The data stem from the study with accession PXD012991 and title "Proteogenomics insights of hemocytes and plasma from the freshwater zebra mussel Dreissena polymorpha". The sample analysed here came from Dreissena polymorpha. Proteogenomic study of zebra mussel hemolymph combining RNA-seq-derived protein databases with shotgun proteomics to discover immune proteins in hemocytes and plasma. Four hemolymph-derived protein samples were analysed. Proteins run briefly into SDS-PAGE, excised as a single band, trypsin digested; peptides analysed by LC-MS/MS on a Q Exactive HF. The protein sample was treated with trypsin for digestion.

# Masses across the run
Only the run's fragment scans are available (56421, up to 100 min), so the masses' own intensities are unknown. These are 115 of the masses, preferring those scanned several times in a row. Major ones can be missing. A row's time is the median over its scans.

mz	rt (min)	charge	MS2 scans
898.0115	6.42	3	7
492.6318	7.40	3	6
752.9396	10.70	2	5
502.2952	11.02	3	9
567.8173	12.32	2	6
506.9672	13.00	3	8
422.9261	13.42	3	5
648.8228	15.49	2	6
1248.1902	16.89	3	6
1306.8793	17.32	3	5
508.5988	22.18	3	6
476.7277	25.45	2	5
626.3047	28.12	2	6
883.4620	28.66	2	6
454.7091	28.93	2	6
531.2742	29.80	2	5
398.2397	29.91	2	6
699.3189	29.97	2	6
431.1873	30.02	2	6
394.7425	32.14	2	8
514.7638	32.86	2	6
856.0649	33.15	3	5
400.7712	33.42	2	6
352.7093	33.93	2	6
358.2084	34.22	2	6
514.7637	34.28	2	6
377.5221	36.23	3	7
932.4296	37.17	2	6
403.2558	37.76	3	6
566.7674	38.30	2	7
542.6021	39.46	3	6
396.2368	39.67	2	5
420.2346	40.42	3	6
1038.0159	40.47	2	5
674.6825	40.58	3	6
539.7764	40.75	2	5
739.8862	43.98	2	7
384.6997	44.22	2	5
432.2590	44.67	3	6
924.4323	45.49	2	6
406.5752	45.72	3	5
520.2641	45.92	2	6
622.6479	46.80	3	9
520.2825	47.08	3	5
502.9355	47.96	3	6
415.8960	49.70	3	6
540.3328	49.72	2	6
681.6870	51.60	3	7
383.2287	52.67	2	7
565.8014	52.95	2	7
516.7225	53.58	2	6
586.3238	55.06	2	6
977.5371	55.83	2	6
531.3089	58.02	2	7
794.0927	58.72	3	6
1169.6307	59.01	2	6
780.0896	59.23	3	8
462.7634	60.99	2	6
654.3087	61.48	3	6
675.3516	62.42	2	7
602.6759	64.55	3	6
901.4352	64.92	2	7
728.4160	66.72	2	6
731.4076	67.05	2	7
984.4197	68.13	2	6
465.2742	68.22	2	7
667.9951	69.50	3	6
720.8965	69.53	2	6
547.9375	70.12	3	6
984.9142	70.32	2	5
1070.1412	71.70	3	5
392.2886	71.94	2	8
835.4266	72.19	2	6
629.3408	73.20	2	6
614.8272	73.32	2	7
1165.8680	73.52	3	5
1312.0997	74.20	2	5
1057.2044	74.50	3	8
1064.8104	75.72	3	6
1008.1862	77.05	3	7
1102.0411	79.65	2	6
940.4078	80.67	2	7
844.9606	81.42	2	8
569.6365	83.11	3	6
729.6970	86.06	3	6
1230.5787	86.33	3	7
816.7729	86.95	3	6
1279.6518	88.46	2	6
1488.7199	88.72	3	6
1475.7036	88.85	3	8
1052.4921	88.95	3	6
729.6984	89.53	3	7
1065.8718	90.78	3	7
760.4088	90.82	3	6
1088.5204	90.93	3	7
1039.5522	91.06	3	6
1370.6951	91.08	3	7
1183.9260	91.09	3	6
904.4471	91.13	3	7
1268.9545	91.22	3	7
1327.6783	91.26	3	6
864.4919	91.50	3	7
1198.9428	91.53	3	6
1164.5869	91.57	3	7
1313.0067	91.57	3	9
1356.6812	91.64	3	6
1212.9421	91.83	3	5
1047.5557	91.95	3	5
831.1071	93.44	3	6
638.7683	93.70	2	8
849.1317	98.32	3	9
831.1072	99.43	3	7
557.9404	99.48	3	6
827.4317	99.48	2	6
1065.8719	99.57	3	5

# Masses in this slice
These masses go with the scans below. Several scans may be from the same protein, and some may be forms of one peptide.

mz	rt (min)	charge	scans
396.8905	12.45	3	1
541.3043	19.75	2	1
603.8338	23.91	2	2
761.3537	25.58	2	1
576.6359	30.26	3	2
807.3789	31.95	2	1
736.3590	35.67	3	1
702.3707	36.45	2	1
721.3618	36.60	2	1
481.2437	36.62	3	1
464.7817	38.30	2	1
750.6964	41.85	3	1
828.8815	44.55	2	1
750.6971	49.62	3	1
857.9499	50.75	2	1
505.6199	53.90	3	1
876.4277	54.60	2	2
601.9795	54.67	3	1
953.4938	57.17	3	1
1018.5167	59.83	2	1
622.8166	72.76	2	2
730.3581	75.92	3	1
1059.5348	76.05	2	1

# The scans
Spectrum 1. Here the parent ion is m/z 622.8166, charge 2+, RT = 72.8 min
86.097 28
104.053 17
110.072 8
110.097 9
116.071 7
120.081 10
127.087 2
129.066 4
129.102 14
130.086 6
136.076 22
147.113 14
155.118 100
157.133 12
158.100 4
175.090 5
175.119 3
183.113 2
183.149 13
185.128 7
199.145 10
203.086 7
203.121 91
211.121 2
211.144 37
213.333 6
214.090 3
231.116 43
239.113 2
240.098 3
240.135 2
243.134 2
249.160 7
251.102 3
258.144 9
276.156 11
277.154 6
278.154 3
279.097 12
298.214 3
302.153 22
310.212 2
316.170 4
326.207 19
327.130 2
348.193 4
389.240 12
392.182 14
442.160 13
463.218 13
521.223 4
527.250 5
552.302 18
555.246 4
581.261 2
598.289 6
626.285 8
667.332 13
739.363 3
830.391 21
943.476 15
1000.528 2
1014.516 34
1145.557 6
Best match: VMALYDYLEK
Estimated confidence: near certain, 99%
Peak labels: 147.113: y1, 276.156: y2, 389.240: y3, 552.302: y4, 667.332: y5, 830.391: y6, 943.476: y7, 1014.516: y8, 1145.557: y9, 231.116: b2, 302.153: b3, 129.102: y1-H2O, 130.086: y1-NH3, 258.144: y2-H2O, 203.121: a2, 157.133: internal AL-CO, 175.090: internal MA-CO, 185.128: internal AL, 203.086: internal MA, 243.134: internal LE, 249.160: internal LY-CO, 251.102: internal YD-CO, 277.154: internal LY, 279.097: internal YD, 316.170: internal MAL, 348.193: internal ALY, 392.182: internal LYD, 442.160: internal YDY, 463.218: internal ALYD, 521.223: internal DYLE, 555.246: internal LYDY, 86.097: imm. L/I, 104.053: imm. M, 136.076: imm. Y

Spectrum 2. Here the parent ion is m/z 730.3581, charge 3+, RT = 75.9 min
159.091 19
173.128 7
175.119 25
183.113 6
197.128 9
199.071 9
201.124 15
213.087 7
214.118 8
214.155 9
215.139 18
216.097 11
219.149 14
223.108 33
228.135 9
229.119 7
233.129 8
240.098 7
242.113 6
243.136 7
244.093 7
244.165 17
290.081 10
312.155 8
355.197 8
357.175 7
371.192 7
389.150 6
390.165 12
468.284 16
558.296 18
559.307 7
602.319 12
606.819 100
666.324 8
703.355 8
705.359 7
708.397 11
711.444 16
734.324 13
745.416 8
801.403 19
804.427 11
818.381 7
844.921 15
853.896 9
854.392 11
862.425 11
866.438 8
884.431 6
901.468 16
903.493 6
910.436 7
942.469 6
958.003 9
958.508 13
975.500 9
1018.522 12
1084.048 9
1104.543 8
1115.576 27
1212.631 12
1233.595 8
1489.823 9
Best match: LEQLAQSWEELKNMAENR
Estimated confidence: very likely, 90%
Peak labels: 175.119: y1, 734.324: y6, 862.425: y7, 975.500: y8, 1104.543: y9, 1233.595: y10, 243.136: b2, 371.192: b3, 215.139: a2, 159.091: imm. W

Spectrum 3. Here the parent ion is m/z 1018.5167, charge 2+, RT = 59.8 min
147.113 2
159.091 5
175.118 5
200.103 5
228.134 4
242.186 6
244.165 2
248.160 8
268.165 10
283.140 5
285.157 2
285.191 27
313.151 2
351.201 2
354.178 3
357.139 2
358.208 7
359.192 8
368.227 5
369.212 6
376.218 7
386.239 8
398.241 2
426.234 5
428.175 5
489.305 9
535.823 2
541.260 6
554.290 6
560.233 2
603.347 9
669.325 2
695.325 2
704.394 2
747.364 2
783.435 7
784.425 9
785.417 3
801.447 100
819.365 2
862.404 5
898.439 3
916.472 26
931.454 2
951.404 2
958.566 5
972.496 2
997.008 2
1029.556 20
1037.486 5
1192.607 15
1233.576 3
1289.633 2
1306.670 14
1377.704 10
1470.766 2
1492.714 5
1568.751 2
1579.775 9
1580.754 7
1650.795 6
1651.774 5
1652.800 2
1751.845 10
Best match: LK[+43.0058]TASDANYLDPTNLQTK
Estimated confidence: very likely, 90%
Peak labels: 147.113: y1, 248.160: y2, 376.218: y3, 489.305: y4, 603.347: y5, 704.394: y6, 801.447: y7, 916.472: y8, 1029.556: y9, 1192.607: y10, 1306.670: y11, 1377.704: y12, 1492.714: y13, 1579.775: y14, 1650.795: y15, 1751.845: y16, 285.191: b2, 386.239: b3, 358.208: y3-H2O, 359.192: y3-NH3, 783.435: y7-H2O, 784.425: y7-NH3, 1289.633: y11-NH3, 268.165: b2-NH3, 368.227: b3-H2O, 369.212: b3-NH3, 228.134: internal NL, 313.151: internal PTN, 426.234: internal PTNL, 428.175: internal DPTN, 554.290: internal PTNLQ

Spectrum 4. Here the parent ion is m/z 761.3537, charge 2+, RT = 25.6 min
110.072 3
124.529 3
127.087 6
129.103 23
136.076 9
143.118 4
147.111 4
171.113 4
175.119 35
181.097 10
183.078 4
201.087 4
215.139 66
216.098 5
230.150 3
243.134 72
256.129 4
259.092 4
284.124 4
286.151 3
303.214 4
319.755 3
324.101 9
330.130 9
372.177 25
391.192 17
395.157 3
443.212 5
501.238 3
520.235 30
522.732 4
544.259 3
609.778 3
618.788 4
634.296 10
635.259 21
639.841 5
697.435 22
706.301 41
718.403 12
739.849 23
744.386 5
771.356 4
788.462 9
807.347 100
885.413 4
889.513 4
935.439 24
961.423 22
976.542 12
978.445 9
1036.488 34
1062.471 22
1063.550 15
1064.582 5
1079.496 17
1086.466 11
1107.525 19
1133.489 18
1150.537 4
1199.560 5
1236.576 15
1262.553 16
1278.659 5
Best match: LEEATK[+43.0058]TADESER
Estimated confidence: very likely, 90%
Peak labels: 175.119: y1, 391.192: y3, 520.235: y4, 635.259: y5, 706.301: y6, 807.347: y7, 978.445: y8, 1079.496: y9, 1150.537: y10, 243.134: b2, 372.177: b3, 443.212: b4, 544.259: b5, 609.778: b11^2, 286.151: y2-H2O, 961.423: y8-NH3, 1062.471: y9-NH3, 1262.553: y11-NH3, 215.139: a2, 201.087: internal EA, 259.092: internal EE, 330.130: internal EEA

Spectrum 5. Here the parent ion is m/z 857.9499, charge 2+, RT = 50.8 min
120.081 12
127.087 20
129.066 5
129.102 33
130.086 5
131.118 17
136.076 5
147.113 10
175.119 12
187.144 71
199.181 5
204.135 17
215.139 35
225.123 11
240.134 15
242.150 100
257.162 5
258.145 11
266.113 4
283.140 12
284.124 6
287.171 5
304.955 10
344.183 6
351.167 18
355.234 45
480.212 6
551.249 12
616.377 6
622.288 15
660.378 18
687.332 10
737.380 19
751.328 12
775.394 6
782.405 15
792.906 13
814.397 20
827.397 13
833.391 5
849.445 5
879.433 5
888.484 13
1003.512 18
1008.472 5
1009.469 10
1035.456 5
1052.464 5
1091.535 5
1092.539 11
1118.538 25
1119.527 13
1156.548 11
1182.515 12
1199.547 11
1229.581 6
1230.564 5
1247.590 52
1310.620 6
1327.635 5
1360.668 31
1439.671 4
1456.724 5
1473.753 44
Best match: IQLLEDDLDRTQQK
Estimated confidence: near certain, 99%
Peak labels: 147.113: y1, 660.378: y5, 888.484: y7, 1003.512: y8, 1118.538: y9, 1247.590: y10, 1360.668: y11, 1473.753: y12, 737.380: y12^2, 242.150: b2, 355.234: b3, 129.102: y1-H2O, 130.086: y1-NH3, 257.162: y2-H2O, 258.145: y2-NH3, 1229.581: y10-H2O, 1230.564: y10-NH3, 1456.724: y12-NH3, 225.123: b2-NH3, 849.445: prec-NH3^2

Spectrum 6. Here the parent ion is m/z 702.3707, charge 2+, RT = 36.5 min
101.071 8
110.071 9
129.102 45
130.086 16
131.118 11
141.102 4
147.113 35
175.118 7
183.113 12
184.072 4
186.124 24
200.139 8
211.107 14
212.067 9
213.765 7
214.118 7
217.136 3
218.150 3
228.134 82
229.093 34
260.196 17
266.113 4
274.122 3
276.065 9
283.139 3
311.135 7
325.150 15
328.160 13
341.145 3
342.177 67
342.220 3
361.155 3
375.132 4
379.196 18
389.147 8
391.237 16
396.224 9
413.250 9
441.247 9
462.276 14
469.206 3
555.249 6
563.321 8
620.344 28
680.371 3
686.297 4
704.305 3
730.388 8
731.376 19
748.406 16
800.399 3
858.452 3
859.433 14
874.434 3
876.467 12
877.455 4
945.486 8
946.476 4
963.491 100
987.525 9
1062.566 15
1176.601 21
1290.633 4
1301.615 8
Best match: INNVSQQGTAMIK
Estimated confidence: near certain, 99%
Peak labels: 147.113: y1, 260.196: y2, 391.237: y3, 462.276: y4, 563.321: y5, 620.344: y6, 748.406: y7, 876.467: y8, 963.491: y9, 1062.566: y10, 1176.601: y11, 1290.633: y12, 228.134: b2, 342.177: b3, 441.247: b4, 129.102: y1-H2O, 130.086: y1-NH3, 730.388: y7-H2O, 731.376: y7-NH3, 858.452: y8-H2O, 859.433: y8-NH3, 945.486: y9-H2O, 946.476: y9-NH3, 211.107: b2-NH3, 325.150: b3-NH3, 200.139: a2, 413.250: a4, 186.124: internal NV-CO, 214.118: internal NV, 229.093: internal NN, 328.160: internal NNV, 361.155: internal GTAM, 101.071: imm. Q

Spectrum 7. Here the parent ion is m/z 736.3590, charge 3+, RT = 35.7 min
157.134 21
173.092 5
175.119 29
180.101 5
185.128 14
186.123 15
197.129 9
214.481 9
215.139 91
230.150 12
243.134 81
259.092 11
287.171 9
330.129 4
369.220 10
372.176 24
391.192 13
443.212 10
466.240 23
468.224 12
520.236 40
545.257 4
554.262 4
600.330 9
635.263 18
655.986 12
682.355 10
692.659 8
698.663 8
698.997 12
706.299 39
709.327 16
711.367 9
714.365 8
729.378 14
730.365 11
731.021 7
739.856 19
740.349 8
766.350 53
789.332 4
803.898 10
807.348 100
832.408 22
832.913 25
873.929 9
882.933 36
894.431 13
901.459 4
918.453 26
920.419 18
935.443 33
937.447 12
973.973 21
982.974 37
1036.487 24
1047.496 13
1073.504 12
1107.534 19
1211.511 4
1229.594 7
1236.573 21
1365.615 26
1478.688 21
Compared with scan 4, this peptide measures about 685.36 Da heavier. Recurring here: that scan's b3, b4, y1, y3, y4, y5, y6 and y7.
Best match: LEEATGKLEEATKTADESER
Estimated confidence: near certain, 99%
Peak labels: 175.119: y1, 391.192: y3, 520.236: y4, 635.263: y5, 706.299: y6, 807.348: y7, 935.443: y8, 468.224: y8^2, 1036.487: y9, 1107.534: y10, 554.262: y10^2, 1236.573: y11, 1365.615: y12, 1478.688: y13, 739.856: y13^2, 803.898: y14^2, 832.408: y15^2, 882.933: y16^2, 918.453: y17^2, 982.974: y18^2, 1047.496: y19^2, 698.663: y19^3, 243.134: b2, 372.176: b3, 443.212: b4, 729.378: b7, 789.332: y7-H2O, 545.257: y10-H2O^2, 873.929: y16-H2O^2, 973.973: y18-H2O^2, 711.367: b7-H2O, 215.139: a2, 730.365: prec-H2O^3, 173.092: internal AT, 186.123: internal GK, 230.150: internal TK, 259.092: internal EE, 287.171: internal TGK, 330.129: internal EEA, 698.997: y19^3 iso1, 832.913: y15^2 iso1

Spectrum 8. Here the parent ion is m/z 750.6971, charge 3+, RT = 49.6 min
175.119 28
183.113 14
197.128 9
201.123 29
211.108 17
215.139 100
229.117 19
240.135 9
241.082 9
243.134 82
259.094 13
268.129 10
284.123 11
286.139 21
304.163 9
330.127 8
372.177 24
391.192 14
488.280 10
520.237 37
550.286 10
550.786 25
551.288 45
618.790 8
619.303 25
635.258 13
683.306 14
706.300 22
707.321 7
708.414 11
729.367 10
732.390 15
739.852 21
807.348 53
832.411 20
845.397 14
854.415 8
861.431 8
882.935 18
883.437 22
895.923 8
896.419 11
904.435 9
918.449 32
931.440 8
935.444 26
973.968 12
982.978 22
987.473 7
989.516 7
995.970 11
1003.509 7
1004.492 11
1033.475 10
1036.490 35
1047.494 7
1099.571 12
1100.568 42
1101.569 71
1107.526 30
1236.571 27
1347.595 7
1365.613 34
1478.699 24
Best match: unknown

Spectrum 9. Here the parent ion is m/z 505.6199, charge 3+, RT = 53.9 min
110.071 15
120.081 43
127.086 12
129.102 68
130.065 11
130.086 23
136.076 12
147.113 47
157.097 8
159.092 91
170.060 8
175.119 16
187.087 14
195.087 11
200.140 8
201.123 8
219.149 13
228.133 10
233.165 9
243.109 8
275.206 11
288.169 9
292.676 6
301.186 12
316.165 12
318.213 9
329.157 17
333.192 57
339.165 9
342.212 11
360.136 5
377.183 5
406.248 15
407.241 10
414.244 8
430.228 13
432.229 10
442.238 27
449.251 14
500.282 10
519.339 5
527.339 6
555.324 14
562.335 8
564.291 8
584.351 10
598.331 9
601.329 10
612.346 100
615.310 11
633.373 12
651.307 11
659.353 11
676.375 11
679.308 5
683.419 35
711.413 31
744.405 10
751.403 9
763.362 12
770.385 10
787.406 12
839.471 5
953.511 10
Best match: GRDLIGVQNLMK[+43.0058]K
Estimated confidence: very likely, 90%
Peak labels: 147.113: y1, 318.213: y2, 449.251: y3, 562.335: y4, 676.375: y5, 329.157: b3, 442.238: b4, 555.324: b5, 612.346: b6, 711.413: b7, 839.471: b8, 953.511: b9, 129.102: y1-H2O, 130.086: y1-NH3, 301.186: y2-NH3, 432.229: y3-NH3, 659.353: y5-NH3, 787.406: y6-NH3, 414.244: a4, 584.351: a6, 683.419: a7

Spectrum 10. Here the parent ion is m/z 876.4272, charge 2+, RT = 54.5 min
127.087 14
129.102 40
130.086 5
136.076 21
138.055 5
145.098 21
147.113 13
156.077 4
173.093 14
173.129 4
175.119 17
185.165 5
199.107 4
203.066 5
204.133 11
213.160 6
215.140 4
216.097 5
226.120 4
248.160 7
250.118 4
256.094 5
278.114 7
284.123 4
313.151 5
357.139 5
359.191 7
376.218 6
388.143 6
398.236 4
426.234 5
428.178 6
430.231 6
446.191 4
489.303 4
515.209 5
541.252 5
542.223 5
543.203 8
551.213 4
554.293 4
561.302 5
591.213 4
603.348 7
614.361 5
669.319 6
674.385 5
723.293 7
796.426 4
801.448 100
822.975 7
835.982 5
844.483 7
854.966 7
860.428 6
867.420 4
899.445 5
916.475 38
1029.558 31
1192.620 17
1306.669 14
Relative to scan 3, the neutral mass is about 284.18 Da lighter. Recurring here: scan 3's y3, y4, y5, y7, y8, y9, y10 and y11.
Best match: TASDANYLDPTNLQTK
Estimated confidence: near certain, 99%
Peak labels: 147.113: y1, 248.160: y2, 376.218: y3, 489.303: y4, 603.348: y5, 801.448: y7, 916.475: y8, 1029.558: y9, 1192.620: y10, 1306.669: y11, 173.093: b2, 446.191: b5, 723.293: b7, 129.102: y1-H2O, 130.086: y1-NH3, 359.191: y3-NH3, 899.445: y8-NH3, 357.139: b4-H2O, 428.178: b5-H2O, 542.223: b6-H2O, 543.203: b6-NH3, 145.098: a2, 867.420: prec-H2O^2, 199.107: internal PT, 203.066: internal SD, 216.097: internal TN, 250.118: internal NY-CO, 278.114: internal NY, 313.151: internal PTN, 426.234: internal PTNL, 554.293: internal PTNLQ, 136.076: imm. Y

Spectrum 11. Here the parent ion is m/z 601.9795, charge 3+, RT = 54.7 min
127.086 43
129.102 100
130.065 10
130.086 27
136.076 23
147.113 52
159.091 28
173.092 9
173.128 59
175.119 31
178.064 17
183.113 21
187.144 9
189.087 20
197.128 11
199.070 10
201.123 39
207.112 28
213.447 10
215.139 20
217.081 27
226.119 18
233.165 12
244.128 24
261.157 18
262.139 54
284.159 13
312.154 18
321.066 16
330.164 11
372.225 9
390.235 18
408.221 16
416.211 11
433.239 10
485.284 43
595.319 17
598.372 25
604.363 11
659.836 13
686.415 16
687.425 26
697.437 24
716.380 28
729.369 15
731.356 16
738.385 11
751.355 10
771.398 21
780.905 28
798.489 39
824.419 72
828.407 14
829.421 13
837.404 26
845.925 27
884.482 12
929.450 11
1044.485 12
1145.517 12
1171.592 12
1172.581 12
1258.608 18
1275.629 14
Best match: [+43.0058]-ISELEDRWQTLKDK
Estimated confidence: very likely, 85%
Peak labels: 147.113: y1, 262.139: y2, 390.235: y3, 604.363: y5, 595.319: y9^2, 659.836: y10^2, 716.380: y11^2, 780.905: y12^2, 824.419: y13^2, 244.128: b2, 829.421: b13^2, 130.086: y1-NH3, 372.225: y3-H2O, 226.119: b2-H2O, 129.102: a1, 312.154: internal SEL-H2O, 330.164: internal SEL, 159.091: imm. W

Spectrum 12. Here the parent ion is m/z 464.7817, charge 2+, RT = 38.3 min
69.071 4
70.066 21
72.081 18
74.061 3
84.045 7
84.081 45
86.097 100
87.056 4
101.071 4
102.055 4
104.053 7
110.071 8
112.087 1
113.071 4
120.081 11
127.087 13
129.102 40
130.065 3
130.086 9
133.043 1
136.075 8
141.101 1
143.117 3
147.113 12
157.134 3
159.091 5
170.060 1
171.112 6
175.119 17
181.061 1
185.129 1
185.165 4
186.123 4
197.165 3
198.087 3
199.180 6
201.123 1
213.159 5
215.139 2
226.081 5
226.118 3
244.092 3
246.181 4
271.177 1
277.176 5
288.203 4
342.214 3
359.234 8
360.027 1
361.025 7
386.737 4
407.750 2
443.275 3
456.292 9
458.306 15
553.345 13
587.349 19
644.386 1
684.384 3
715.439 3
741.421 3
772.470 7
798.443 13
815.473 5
Best match: IGK[+43.0058]EVALR
Estimated confidence: very likely, 85%
Peak labels: 175.119: y1, 288.203: y2, 359.234: y3, 458.306: y4, 587.349: y5, 815.473: y7, 171.112: b2, 342.214: b3, 271.177: y2-NH3, 741.421: y6-NH3, 798.443: y7-NH3, 143.117: a2, 72.081: imm. V, 84.045: imm. E-H2O, 86.097: imm. L/I, 102.055: imm. E, 112.087: imm. R-NH3

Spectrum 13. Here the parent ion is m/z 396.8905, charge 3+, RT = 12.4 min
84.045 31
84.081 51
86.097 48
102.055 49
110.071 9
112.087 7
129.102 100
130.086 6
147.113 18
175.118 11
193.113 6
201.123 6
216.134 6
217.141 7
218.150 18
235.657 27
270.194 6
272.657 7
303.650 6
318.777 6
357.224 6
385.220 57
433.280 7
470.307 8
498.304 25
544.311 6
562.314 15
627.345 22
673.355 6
Best match: LRDIEESKAK
Estimated confidence: near certain, 99%
Peak labels: 147.113: y1, 218.150: y2, 433.280: y4, 217.141: y4^2, 562.314: y5, 270.194: b2, 385.220: b3, 193.113: b3^2, 498.304: b4, 627.345: b5, 129.102: y1-H2O, 130.086: y1-NH3, 201.123: y2-NH3, 544.311: y5-H2O, 272.657: y5-H2O^2, 673.355: y6-H2O, 357.224: a3, 470.307: a4, 216.134: internal SK, 84.045: imm. E-H2O, 84.081: imm. K-NH3, 86.097: imm. L/I, 102.055: imm. E, 112.087: imm. R-NH3

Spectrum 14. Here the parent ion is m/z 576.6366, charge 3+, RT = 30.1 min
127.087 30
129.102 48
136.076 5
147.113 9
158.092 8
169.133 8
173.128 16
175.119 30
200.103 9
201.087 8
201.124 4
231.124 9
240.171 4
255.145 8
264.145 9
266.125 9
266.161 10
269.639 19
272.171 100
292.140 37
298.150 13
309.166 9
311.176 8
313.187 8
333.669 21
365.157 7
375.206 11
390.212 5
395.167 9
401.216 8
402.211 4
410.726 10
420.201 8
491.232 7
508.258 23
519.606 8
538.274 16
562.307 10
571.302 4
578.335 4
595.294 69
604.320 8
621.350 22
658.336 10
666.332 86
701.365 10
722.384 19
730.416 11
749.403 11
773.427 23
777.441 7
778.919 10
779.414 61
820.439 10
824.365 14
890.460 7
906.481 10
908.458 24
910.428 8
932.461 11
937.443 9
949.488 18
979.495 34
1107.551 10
Best match: [+43.0058]-KHQALQAELAGHEPR
Estimated confidence: likely, 65%
Alternatives: K[+43.0058]HQALQAELAGHEPR (long shot, 20%)
These differ only in where the modification sits.
Peak labels (top candidate): 175.119: y1, 272.171: y2, 401.216: y3, 538.274: y4, 269.639: y4^2, 595.294: y5, 298.150: y5^2, 666.332: y6, 333.669: y6^2, 779.414: y7, 390.212: y7^2, 908.458: y8, 979.495: y9, 1107.551: y10, 309.166: b2, 508.258: b4, 621.350: b5, 311.176: b5^2, 749.403: b6, 375.206: b6^2, 820.439: b7, 410.726: b7^2, 949.488: b8, 158.092: y1-NH3, 255.145: y2-NH3, 701.365: y13-H2O^2, 292.140: b2-NH3, 420.201: b3-NH3, 491.232: b4-NH3, 604.320: b5-NH3, 402.211: b7-NH3^2, 932.461: b8-NH3, 200.103: internal QA, 201.087: internal AE, 266.125: internal HQ, 313.187: internal QAL, 395.167: internal AGHE

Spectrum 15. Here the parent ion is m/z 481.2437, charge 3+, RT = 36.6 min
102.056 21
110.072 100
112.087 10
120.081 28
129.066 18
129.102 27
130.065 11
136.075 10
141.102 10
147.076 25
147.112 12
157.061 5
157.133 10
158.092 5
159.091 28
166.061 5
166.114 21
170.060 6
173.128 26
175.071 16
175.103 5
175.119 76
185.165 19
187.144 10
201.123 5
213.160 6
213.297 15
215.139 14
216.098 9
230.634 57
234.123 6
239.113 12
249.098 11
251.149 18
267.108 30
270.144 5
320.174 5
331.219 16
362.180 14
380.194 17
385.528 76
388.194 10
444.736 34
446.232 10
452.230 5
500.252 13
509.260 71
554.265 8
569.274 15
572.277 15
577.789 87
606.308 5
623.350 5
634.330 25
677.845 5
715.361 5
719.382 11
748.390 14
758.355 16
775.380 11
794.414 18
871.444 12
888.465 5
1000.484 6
Best match: SSLHELWEERR
Estimated confidence: near certain, 99%
Peak labels: 175.119: y1, 331.219: y2, 166.114: y2^2, 230.634: y3^2, 775.380: y5, 388.194: y5^2, 888.465: y6, 444.736: y6^2, 509.260: y7^2, 577.789: y8^2, 385.528: y8^3, 634.330: y9^2, 677.845: y10^2, 452.230: y10^3, 175.071: b2, 158.092: y1-NH3, 572.277: y4-NH3, 758.355: y5-NH3, 871.444: y6-NH3, 1000.484: y7-NH3, 500.252: y7-H2O^2, 569.274: y8-NH3^2, 157.061: b2-H2O, 270.144: b3-H2O, 147.076: a2, 173.128: internal SL-CO, 201.123: internal SL, 239.113: internal HE-CO, 249.098: internal HE-H2O, 251.149: internal LH, 267.108: internal HE, 362.180: internal LHE-H2O, 380.194: internal LHE, 102.056: imm. E, 110.072: imm. H, 112.087: imm. R-NH3, 159.091: imm. W

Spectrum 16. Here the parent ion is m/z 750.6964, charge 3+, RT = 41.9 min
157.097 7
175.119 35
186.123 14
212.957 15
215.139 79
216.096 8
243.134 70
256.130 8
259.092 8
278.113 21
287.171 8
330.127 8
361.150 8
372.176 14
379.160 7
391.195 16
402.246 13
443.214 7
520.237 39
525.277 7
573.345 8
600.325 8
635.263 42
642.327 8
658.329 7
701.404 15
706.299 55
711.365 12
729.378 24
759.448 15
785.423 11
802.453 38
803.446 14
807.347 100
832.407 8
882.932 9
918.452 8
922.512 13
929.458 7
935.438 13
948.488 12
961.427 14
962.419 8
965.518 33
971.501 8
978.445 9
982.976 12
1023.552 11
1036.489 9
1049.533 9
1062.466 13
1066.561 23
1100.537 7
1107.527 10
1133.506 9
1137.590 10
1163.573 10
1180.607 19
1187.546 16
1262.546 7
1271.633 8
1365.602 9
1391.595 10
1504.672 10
Relative to scan 7, this peptide measures about 43.01 Da heavier. Shared peaks include scan 7's b4, b7, y1, y3, y4, y5, y6 and y7. Shifted by that mass: that scan's y8 to 978.445.
Best match: LEEATGKLEEATK[+43.0058]TADESER
Estimated confidence: very likely, 85%
Peak labels: 175.119: y1, 391.195: y3, 520.237: y4, 635.263: y5, 706.299: y6, 807.347: y7, 978.445: y8, 243.134: b2, 372.176: b3, 443.214: b4, 729.378: b7, 971.501: b9, 1100.537: b10, 961.427: y8-NH3, 1062.466: y9-NH3, 1133.506: y10-NH3, 1262.546: y11-NH3, 1391.595: y12-NH3, 1504.672: y13-NH3, 711.365: b7-H2O, 215.139: a2, 186.123: internal GK, 259.092: internal EE, 287.171: internal TGK, 330.127: internal EEA

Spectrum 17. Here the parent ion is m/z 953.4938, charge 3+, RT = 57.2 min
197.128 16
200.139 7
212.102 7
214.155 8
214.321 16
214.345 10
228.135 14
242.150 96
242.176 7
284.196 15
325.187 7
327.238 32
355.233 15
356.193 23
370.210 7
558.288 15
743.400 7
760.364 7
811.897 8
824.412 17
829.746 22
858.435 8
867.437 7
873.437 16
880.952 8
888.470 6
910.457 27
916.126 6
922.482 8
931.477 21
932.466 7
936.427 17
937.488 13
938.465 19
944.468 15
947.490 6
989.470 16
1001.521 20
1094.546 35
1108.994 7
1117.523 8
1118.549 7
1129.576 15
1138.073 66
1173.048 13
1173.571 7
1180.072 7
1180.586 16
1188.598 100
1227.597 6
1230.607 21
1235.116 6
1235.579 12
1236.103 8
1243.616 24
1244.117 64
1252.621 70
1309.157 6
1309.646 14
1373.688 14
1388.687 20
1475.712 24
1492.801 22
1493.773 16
Best match: IGAIQTSGEQLLKEEHYASETIRER
Estimated confidence: very likely, 90%
Peak labels: 760.364: y12^2, 824.412: y13^2, 880.952: y14^2, 937.488: y15^2, 1001.521: y16^2, 1094.546: y18^2, 1138.073: y19^2, 1188.598: y20^2, 1252.621: y21^2, 1309.157: y22^2, 242.150: b3, 355.233: b4, 873.437: y7-NH3, 944.468: y8-NH3, 1243.616: y10-H2O, 1129.576: y19-NH3^2, 1180.072: y20-NH3^2, 1244.117: y21-NH3^2, 214.155: a3, 327.238: a4, 947.490: prec-H2O^3, 370.210: internal GAIQ

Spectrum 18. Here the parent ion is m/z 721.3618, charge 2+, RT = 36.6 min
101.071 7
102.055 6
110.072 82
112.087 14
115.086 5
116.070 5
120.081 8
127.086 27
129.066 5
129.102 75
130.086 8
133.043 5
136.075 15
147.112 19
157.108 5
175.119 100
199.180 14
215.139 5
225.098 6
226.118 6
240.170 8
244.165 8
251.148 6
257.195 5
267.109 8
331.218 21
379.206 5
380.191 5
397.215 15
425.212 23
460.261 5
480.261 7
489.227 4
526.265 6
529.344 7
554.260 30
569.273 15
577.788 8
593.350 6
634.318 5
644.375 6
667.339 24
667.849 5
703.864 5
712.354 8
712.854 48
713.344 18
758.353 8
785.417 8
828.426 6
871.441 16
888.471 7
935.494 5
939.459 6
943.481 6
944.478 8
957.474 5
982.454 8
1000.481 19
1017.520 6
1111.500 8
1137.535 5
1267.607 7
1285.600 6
The same neutral mass as scan 15, in a different charge state and at about the same time. Recurring here: that scan's y1, y2, y6 and y8^2.
Best match: SSLHELWEERR
Estimated confidence: near certain, 99%
Peak labels: 175.119: y1, 331.218: y2, 460.261: y3, 888.471: y6, 1017.520: y7, 577.788: y8^2, 425.212: b4, 554.260: b5, 667.339: b6, 982.454: b8, 1111.500: b9, 1267.607: b10, 634.318: b10^2, 157.108: y1-H2O, 758.353: y5-NH3, 871.441: y6-NH3, 1000.481: y7-NH3, 1137.535: y8-NH3, 569.273: y8-NH3^2, 526.265: a5, 712.354: prec-H2O^2, 712.854: prec-NH3^2, 251.148: internal LH, 267.109: internal HE, 380.191: internal LHE, 102.055: imm. E, 110.072: imm. H, 112.087: imm. R-NH3

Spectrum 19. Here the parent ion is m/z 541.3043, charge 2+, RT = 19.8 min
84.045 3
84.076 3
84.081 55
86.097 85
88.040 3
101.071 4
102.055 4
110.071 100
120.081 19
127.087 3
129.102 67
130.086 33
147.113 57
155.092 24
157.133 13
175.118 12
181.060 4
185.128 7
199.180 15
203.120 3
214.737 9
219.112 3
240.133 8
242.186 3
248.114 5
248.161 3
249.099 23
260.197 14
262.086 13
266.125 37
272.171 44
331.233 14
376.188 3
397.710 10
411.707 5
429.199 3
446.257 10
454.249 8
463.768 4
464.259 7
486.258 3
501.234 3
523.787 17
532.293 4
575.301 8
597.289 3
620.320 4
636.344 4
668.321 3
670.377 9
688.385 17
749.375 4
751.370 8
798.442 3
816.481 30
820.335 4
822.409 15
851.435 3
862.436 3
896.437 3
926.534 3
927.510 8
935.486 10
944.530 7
Best match: HQKLEDALK
Estimated confidence: near certain, 99%
Peak labels: 147.113: y1, 260.197: y2, 331.233: y3, 446.257: y4, 575.301: y5, 688.385: y6, 816.481: y7, 944.530: y8, 266.125: b2, 636.344: b5, 751.370: b6, 376.188: b6^2, 822.409: b7, 411.707: b7^2, 935.486: b8, 129.102: y1-H2O, 130.086: y1-NH3, 242.186: y2-H2O, 670.377: y6-H2O, 926.534: y8-H2O, 927.510: y8-NH3, 463.768: y8-H2O^2, 464.259: y8-NH3^2, 248.114: b2-H2O, 249.099: b2-NH3, 532.293: prec-H2O^2, 157.133: internal AL-CO, 185.128: internal AL, 429.199: internal LEDA, 486.258: internal KLED, 84.045: imm. E-H2O, 84.081: imm. K-NH3, 86.097: imm. L/I, 88.040: imm. D, 101.071: imm. Q, 102.055: imm. E, 110.071: imm. H

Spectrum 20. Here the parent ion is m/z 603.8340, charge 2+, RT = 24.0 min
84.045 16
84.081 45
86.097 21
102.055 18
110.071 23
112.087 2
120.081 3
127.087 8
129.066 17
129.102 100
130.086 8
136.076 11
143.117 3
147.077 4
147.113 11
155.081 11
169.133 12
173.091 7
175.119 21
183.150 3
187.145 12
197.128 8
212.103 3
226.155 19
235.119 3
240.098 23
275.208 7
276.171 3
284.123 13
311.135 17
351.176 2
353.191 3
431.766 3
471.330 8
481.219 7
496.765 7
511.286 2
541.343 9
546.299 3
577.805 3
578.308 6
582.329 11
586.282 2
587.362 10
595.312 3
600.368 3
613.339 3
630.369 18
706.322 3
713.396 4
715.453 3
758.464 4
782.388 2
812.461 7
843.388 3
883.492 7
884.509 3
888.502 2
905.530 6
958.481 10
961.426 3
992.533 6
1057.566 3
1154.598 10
Best match: ATEFKGNK[+43.0058]LR
Estimated confidence: likely, 80%
Peak labels: 175.119: y1, 630.369: y5, 758.464: y6, 905.530: y7, 173.091: b2, 613.339: y5-NH3, 888.502: y7-NH3, 155.081: b2-H2O, 284.123: b3-H2O, 84.045: imm. E-H2O, 84.081: imm. K-NH3, 86.097: imm. L/I, 102.055: imm. E, 112.087: imm. R-NH3, 120.081: imm. F

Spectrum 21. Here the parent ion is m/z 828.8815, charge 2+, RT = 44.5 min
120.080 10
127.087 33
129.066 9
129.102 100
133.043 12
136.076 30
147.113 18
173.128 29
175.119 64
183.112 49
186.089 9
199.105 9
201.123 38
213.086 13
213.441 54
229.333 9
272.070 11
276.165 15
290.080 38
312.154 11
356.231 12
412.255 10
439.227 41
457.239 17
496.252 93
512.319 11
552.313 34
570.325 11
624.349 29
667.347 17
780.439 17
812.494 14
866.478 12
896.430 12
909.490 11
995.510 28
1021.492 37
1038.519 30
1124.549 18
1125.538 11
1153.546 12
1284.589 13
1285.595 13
Best match: VTEC[+57.0215]EEEIK[+43.0058]GYTR
Estimated confidence: very likely, 85%
Peak labels: 175.119: y1, 276.165: y2, 439.227: y3, 496.252: y4, 667.347: y5, 780.439: y6, 909.490: y7, 1038.519: y8, 201.123: b2, 1021.492: y8-NH3, 183.112: b2-H2O, 312.154: b3-H2O, 173.128: a2, 272.070: internal EC[+57.0215]-H2O, 290.080: internal EC[+57.0215], 133.043: imm. C(cam), 136.076: imm. Y

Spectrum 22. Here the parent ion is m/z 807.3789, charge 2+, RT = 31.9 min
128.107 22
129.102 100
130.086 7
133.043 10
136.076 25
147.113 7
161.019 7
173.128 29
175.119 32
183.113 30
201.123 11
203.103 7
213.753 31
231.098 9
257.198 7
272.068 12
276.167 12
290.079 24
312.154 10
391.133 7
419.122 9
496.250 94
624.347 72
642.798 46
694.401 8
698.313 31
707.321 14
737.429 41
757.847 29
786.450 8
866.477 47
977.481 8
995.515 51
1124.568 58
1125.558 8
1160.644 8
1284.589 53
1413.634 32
Compared with scan 21, the neutral mass is about 43.01 Da lighter. Shared peaks include that scan's b2, y1, y2 and y4. Shifted by that mass: that scan's y5 to 624.347, y6 to 737.429, y7 to 866.477, y8 to 995.515.
Best match: VTEC[+57.0215]EEEIKGYTR
Estimated confidence: near certain, 99%
Peak labels: 175.119: y1, 276.167: y2, 496.250: y4, 624.347: y5, 737.429: y6, 866.477: y7, 995.515: y8, 1124.568: y9, 1284.589: y10, 642.798: y10^2, 1413.634: y11, 707.321: y11^2, 757.847: y12^2, 201.123: b2, 698.313: y11-H2O^2, 183.113: b2-H2O, 312.154: b3-H2O, 173.128: a2, 203.103: internal TE-CO, 231.098: internal TE, 272.068: internal EC[+57.0215]-H2O, 290.079: internal EC[+57.0215], 419.122: internal EC[+57.0215]E, 133.043: imm. C(cam), 136.076: imm. Y

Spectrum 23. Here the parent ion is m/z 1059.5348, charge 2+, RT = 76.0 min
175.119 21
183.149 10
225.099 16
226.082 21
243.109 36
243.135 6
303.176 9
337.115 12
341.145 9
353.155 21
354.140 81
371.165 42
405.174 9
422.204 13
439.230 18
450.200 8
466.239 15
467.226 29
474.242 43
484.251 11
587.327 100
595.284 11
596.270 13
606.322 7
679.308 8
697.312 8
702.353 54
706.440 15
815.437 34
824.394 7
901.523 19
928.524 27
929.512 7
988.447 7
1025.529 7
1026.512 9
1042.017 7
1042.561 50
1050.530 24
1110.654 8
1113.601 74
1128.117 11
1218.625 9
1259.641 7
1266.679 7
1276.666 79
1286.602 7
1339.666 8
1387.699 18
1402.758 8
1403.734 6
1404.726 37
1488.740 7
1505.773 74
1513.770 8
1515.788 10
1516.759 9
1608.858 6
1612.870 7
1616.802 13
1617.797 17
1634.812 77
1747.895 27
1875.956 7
Best match: QNQIETQYANLLDLGNQR
Estimated confidence: near certain, 99%
Peak labels: 175.119: y1, 303.176: y2, 474.242: y4, 587.327: y5, 702.353: y6, 815.437: y7, 928.524: y8, 1042.561: y9, 1113.601: y10, 1276.666: y11, 1404.726: y12, 1505.773: y13, 1634.812: y14, 1747.895: y15, 1875.956: y16, 243.109: b2, 371.165: b3, 484.251: b4, 1025.529: y9-NH3, 1259.641: y11-NH3, 1387.699: y12-NH3, 1488.740: y13-NH3, 1616.802: y14-H2O, 1617.797: y14-NH3, 225.099: b2-H2O, 226.082: b2-NH3, 353.155: b3-H2O, 354.140: b3-NH3, 466.239: b4-H2O, 467.226: b4-NH3, 595.284: b5-H2O, 596.270: b5-NH3, 697.312: b6-NH3, 824.394: b7-H2O, 1286.602: b11-NH3, 1050.530: prec-H2O^2, 243.135: internal IE

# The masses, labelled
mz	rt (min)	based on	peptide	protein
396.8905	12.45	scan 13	LRDIEESKAK	Tropomyosin (A0A9D4QRY0)
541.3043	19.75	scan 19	HQKLEDALK	SH3 domain-containing protein (A0A9D3XYY4)
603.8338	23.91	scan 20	ATEFKGNK[+43.0058]LR (uncertain)	SH3 domain-containing protein (A0A9D3XYY4), if the peptide is right
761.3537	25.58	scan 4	LEEATK[+43.0058]TADESER	Tropomyosin (A0A9D4QRY0)
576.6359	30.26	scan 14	[+43.0058]-KHQALQAELAGHEPR (site uncertain)	SH3 domain-containing protein (A0A9D3XYY4)
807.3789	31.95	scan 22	VTEC[+57.0215]EEEIKGYTR	Tropomyosin (A0A9D4QRY0)
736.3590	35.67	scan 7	LEEATGKLEEATKTADESER	Tropomyosin (A0A9D4QRY0)
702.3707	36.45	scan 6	INNVSQQGTAMIK	SH3 domain-containing protein (A0A9D3XYY4)
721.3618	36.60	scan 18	SSLHELWEERR	SH3 domain-containing protein (A0A9D3XYY4)
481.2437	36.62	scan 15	SSLHELWEERR	SH3 domain-containing protein (A0A9D3XYY4)
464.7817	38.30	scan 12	IGK[+43.0058]EVALR	phosphoglycerate dehydrogenase (A0A9D4C0G7)
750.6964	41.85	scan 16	LEEATGKLEEATK[+43.0058]TADESER	Tropomyosin (A0A9D4QRY0)
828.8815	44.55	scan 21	VTEC[+57.0215]EEEIK[+43.0058]GYTR	Tropomyosin (A0A9D4QRY0)
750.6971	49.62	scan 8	no label	-
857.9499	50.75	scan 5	IQLLEDDLDRTQQK	Tropomyosin (A0A9D4QRY0)
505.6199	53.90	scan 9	GRDLIGVQNLMK[+43.0058]K	SH3 domain-containing protein (A0A9D3XYY4)
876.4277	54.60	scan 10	TASDANYLDPTNLQTK	SH3 domain-containing protein (A0A9D3XYY4)
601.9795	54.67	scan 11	[+43.0058]-ISELEDRWQTLKDK	SH3 domain-containing protein (A0A9D3XYY4)
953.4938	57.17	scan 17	IGAIQTSGEQLLKEEHYASETIRER	SH3 domain-containing protein (A0A9D3XYY4)
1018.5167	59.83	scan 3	LK[+43.0058]TASDANYLDPTNLQTK	SH3 domain-containing protein (A0A9D3XYY4)
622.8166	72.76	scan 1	VMALYDYLEK	SH3 domain-containing protein (A0A9D3XYY4)
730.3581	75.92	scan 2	LEQLAQSWEELKNMAENR	a variant or close relative of SH3 domain-containing protein (A0A9D3XYY4)
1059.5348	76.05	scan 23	QNQIETQYANLLDLGNQR	SH3 domain-containing protein (A0A9D3XYY4)

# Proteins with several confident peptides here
- Scans 1, 2, 3, 6, 9, 10, 11, 14, 15, 17, 18, 19 and 23: 12 peptides of SH3 domain-containing protein (DPMN_194384, A0A9D3XYY4) or of its close relatives. Scan 20 may belong here too.
- Scans 4, 5, 7, 13, 16, 21 and 22: 5 peptides of Tropomyosin (DPMN_114642, A0A9D4QRY0). These scans cover residues 29-38, 78-90 and 92-125 of its 284 residues.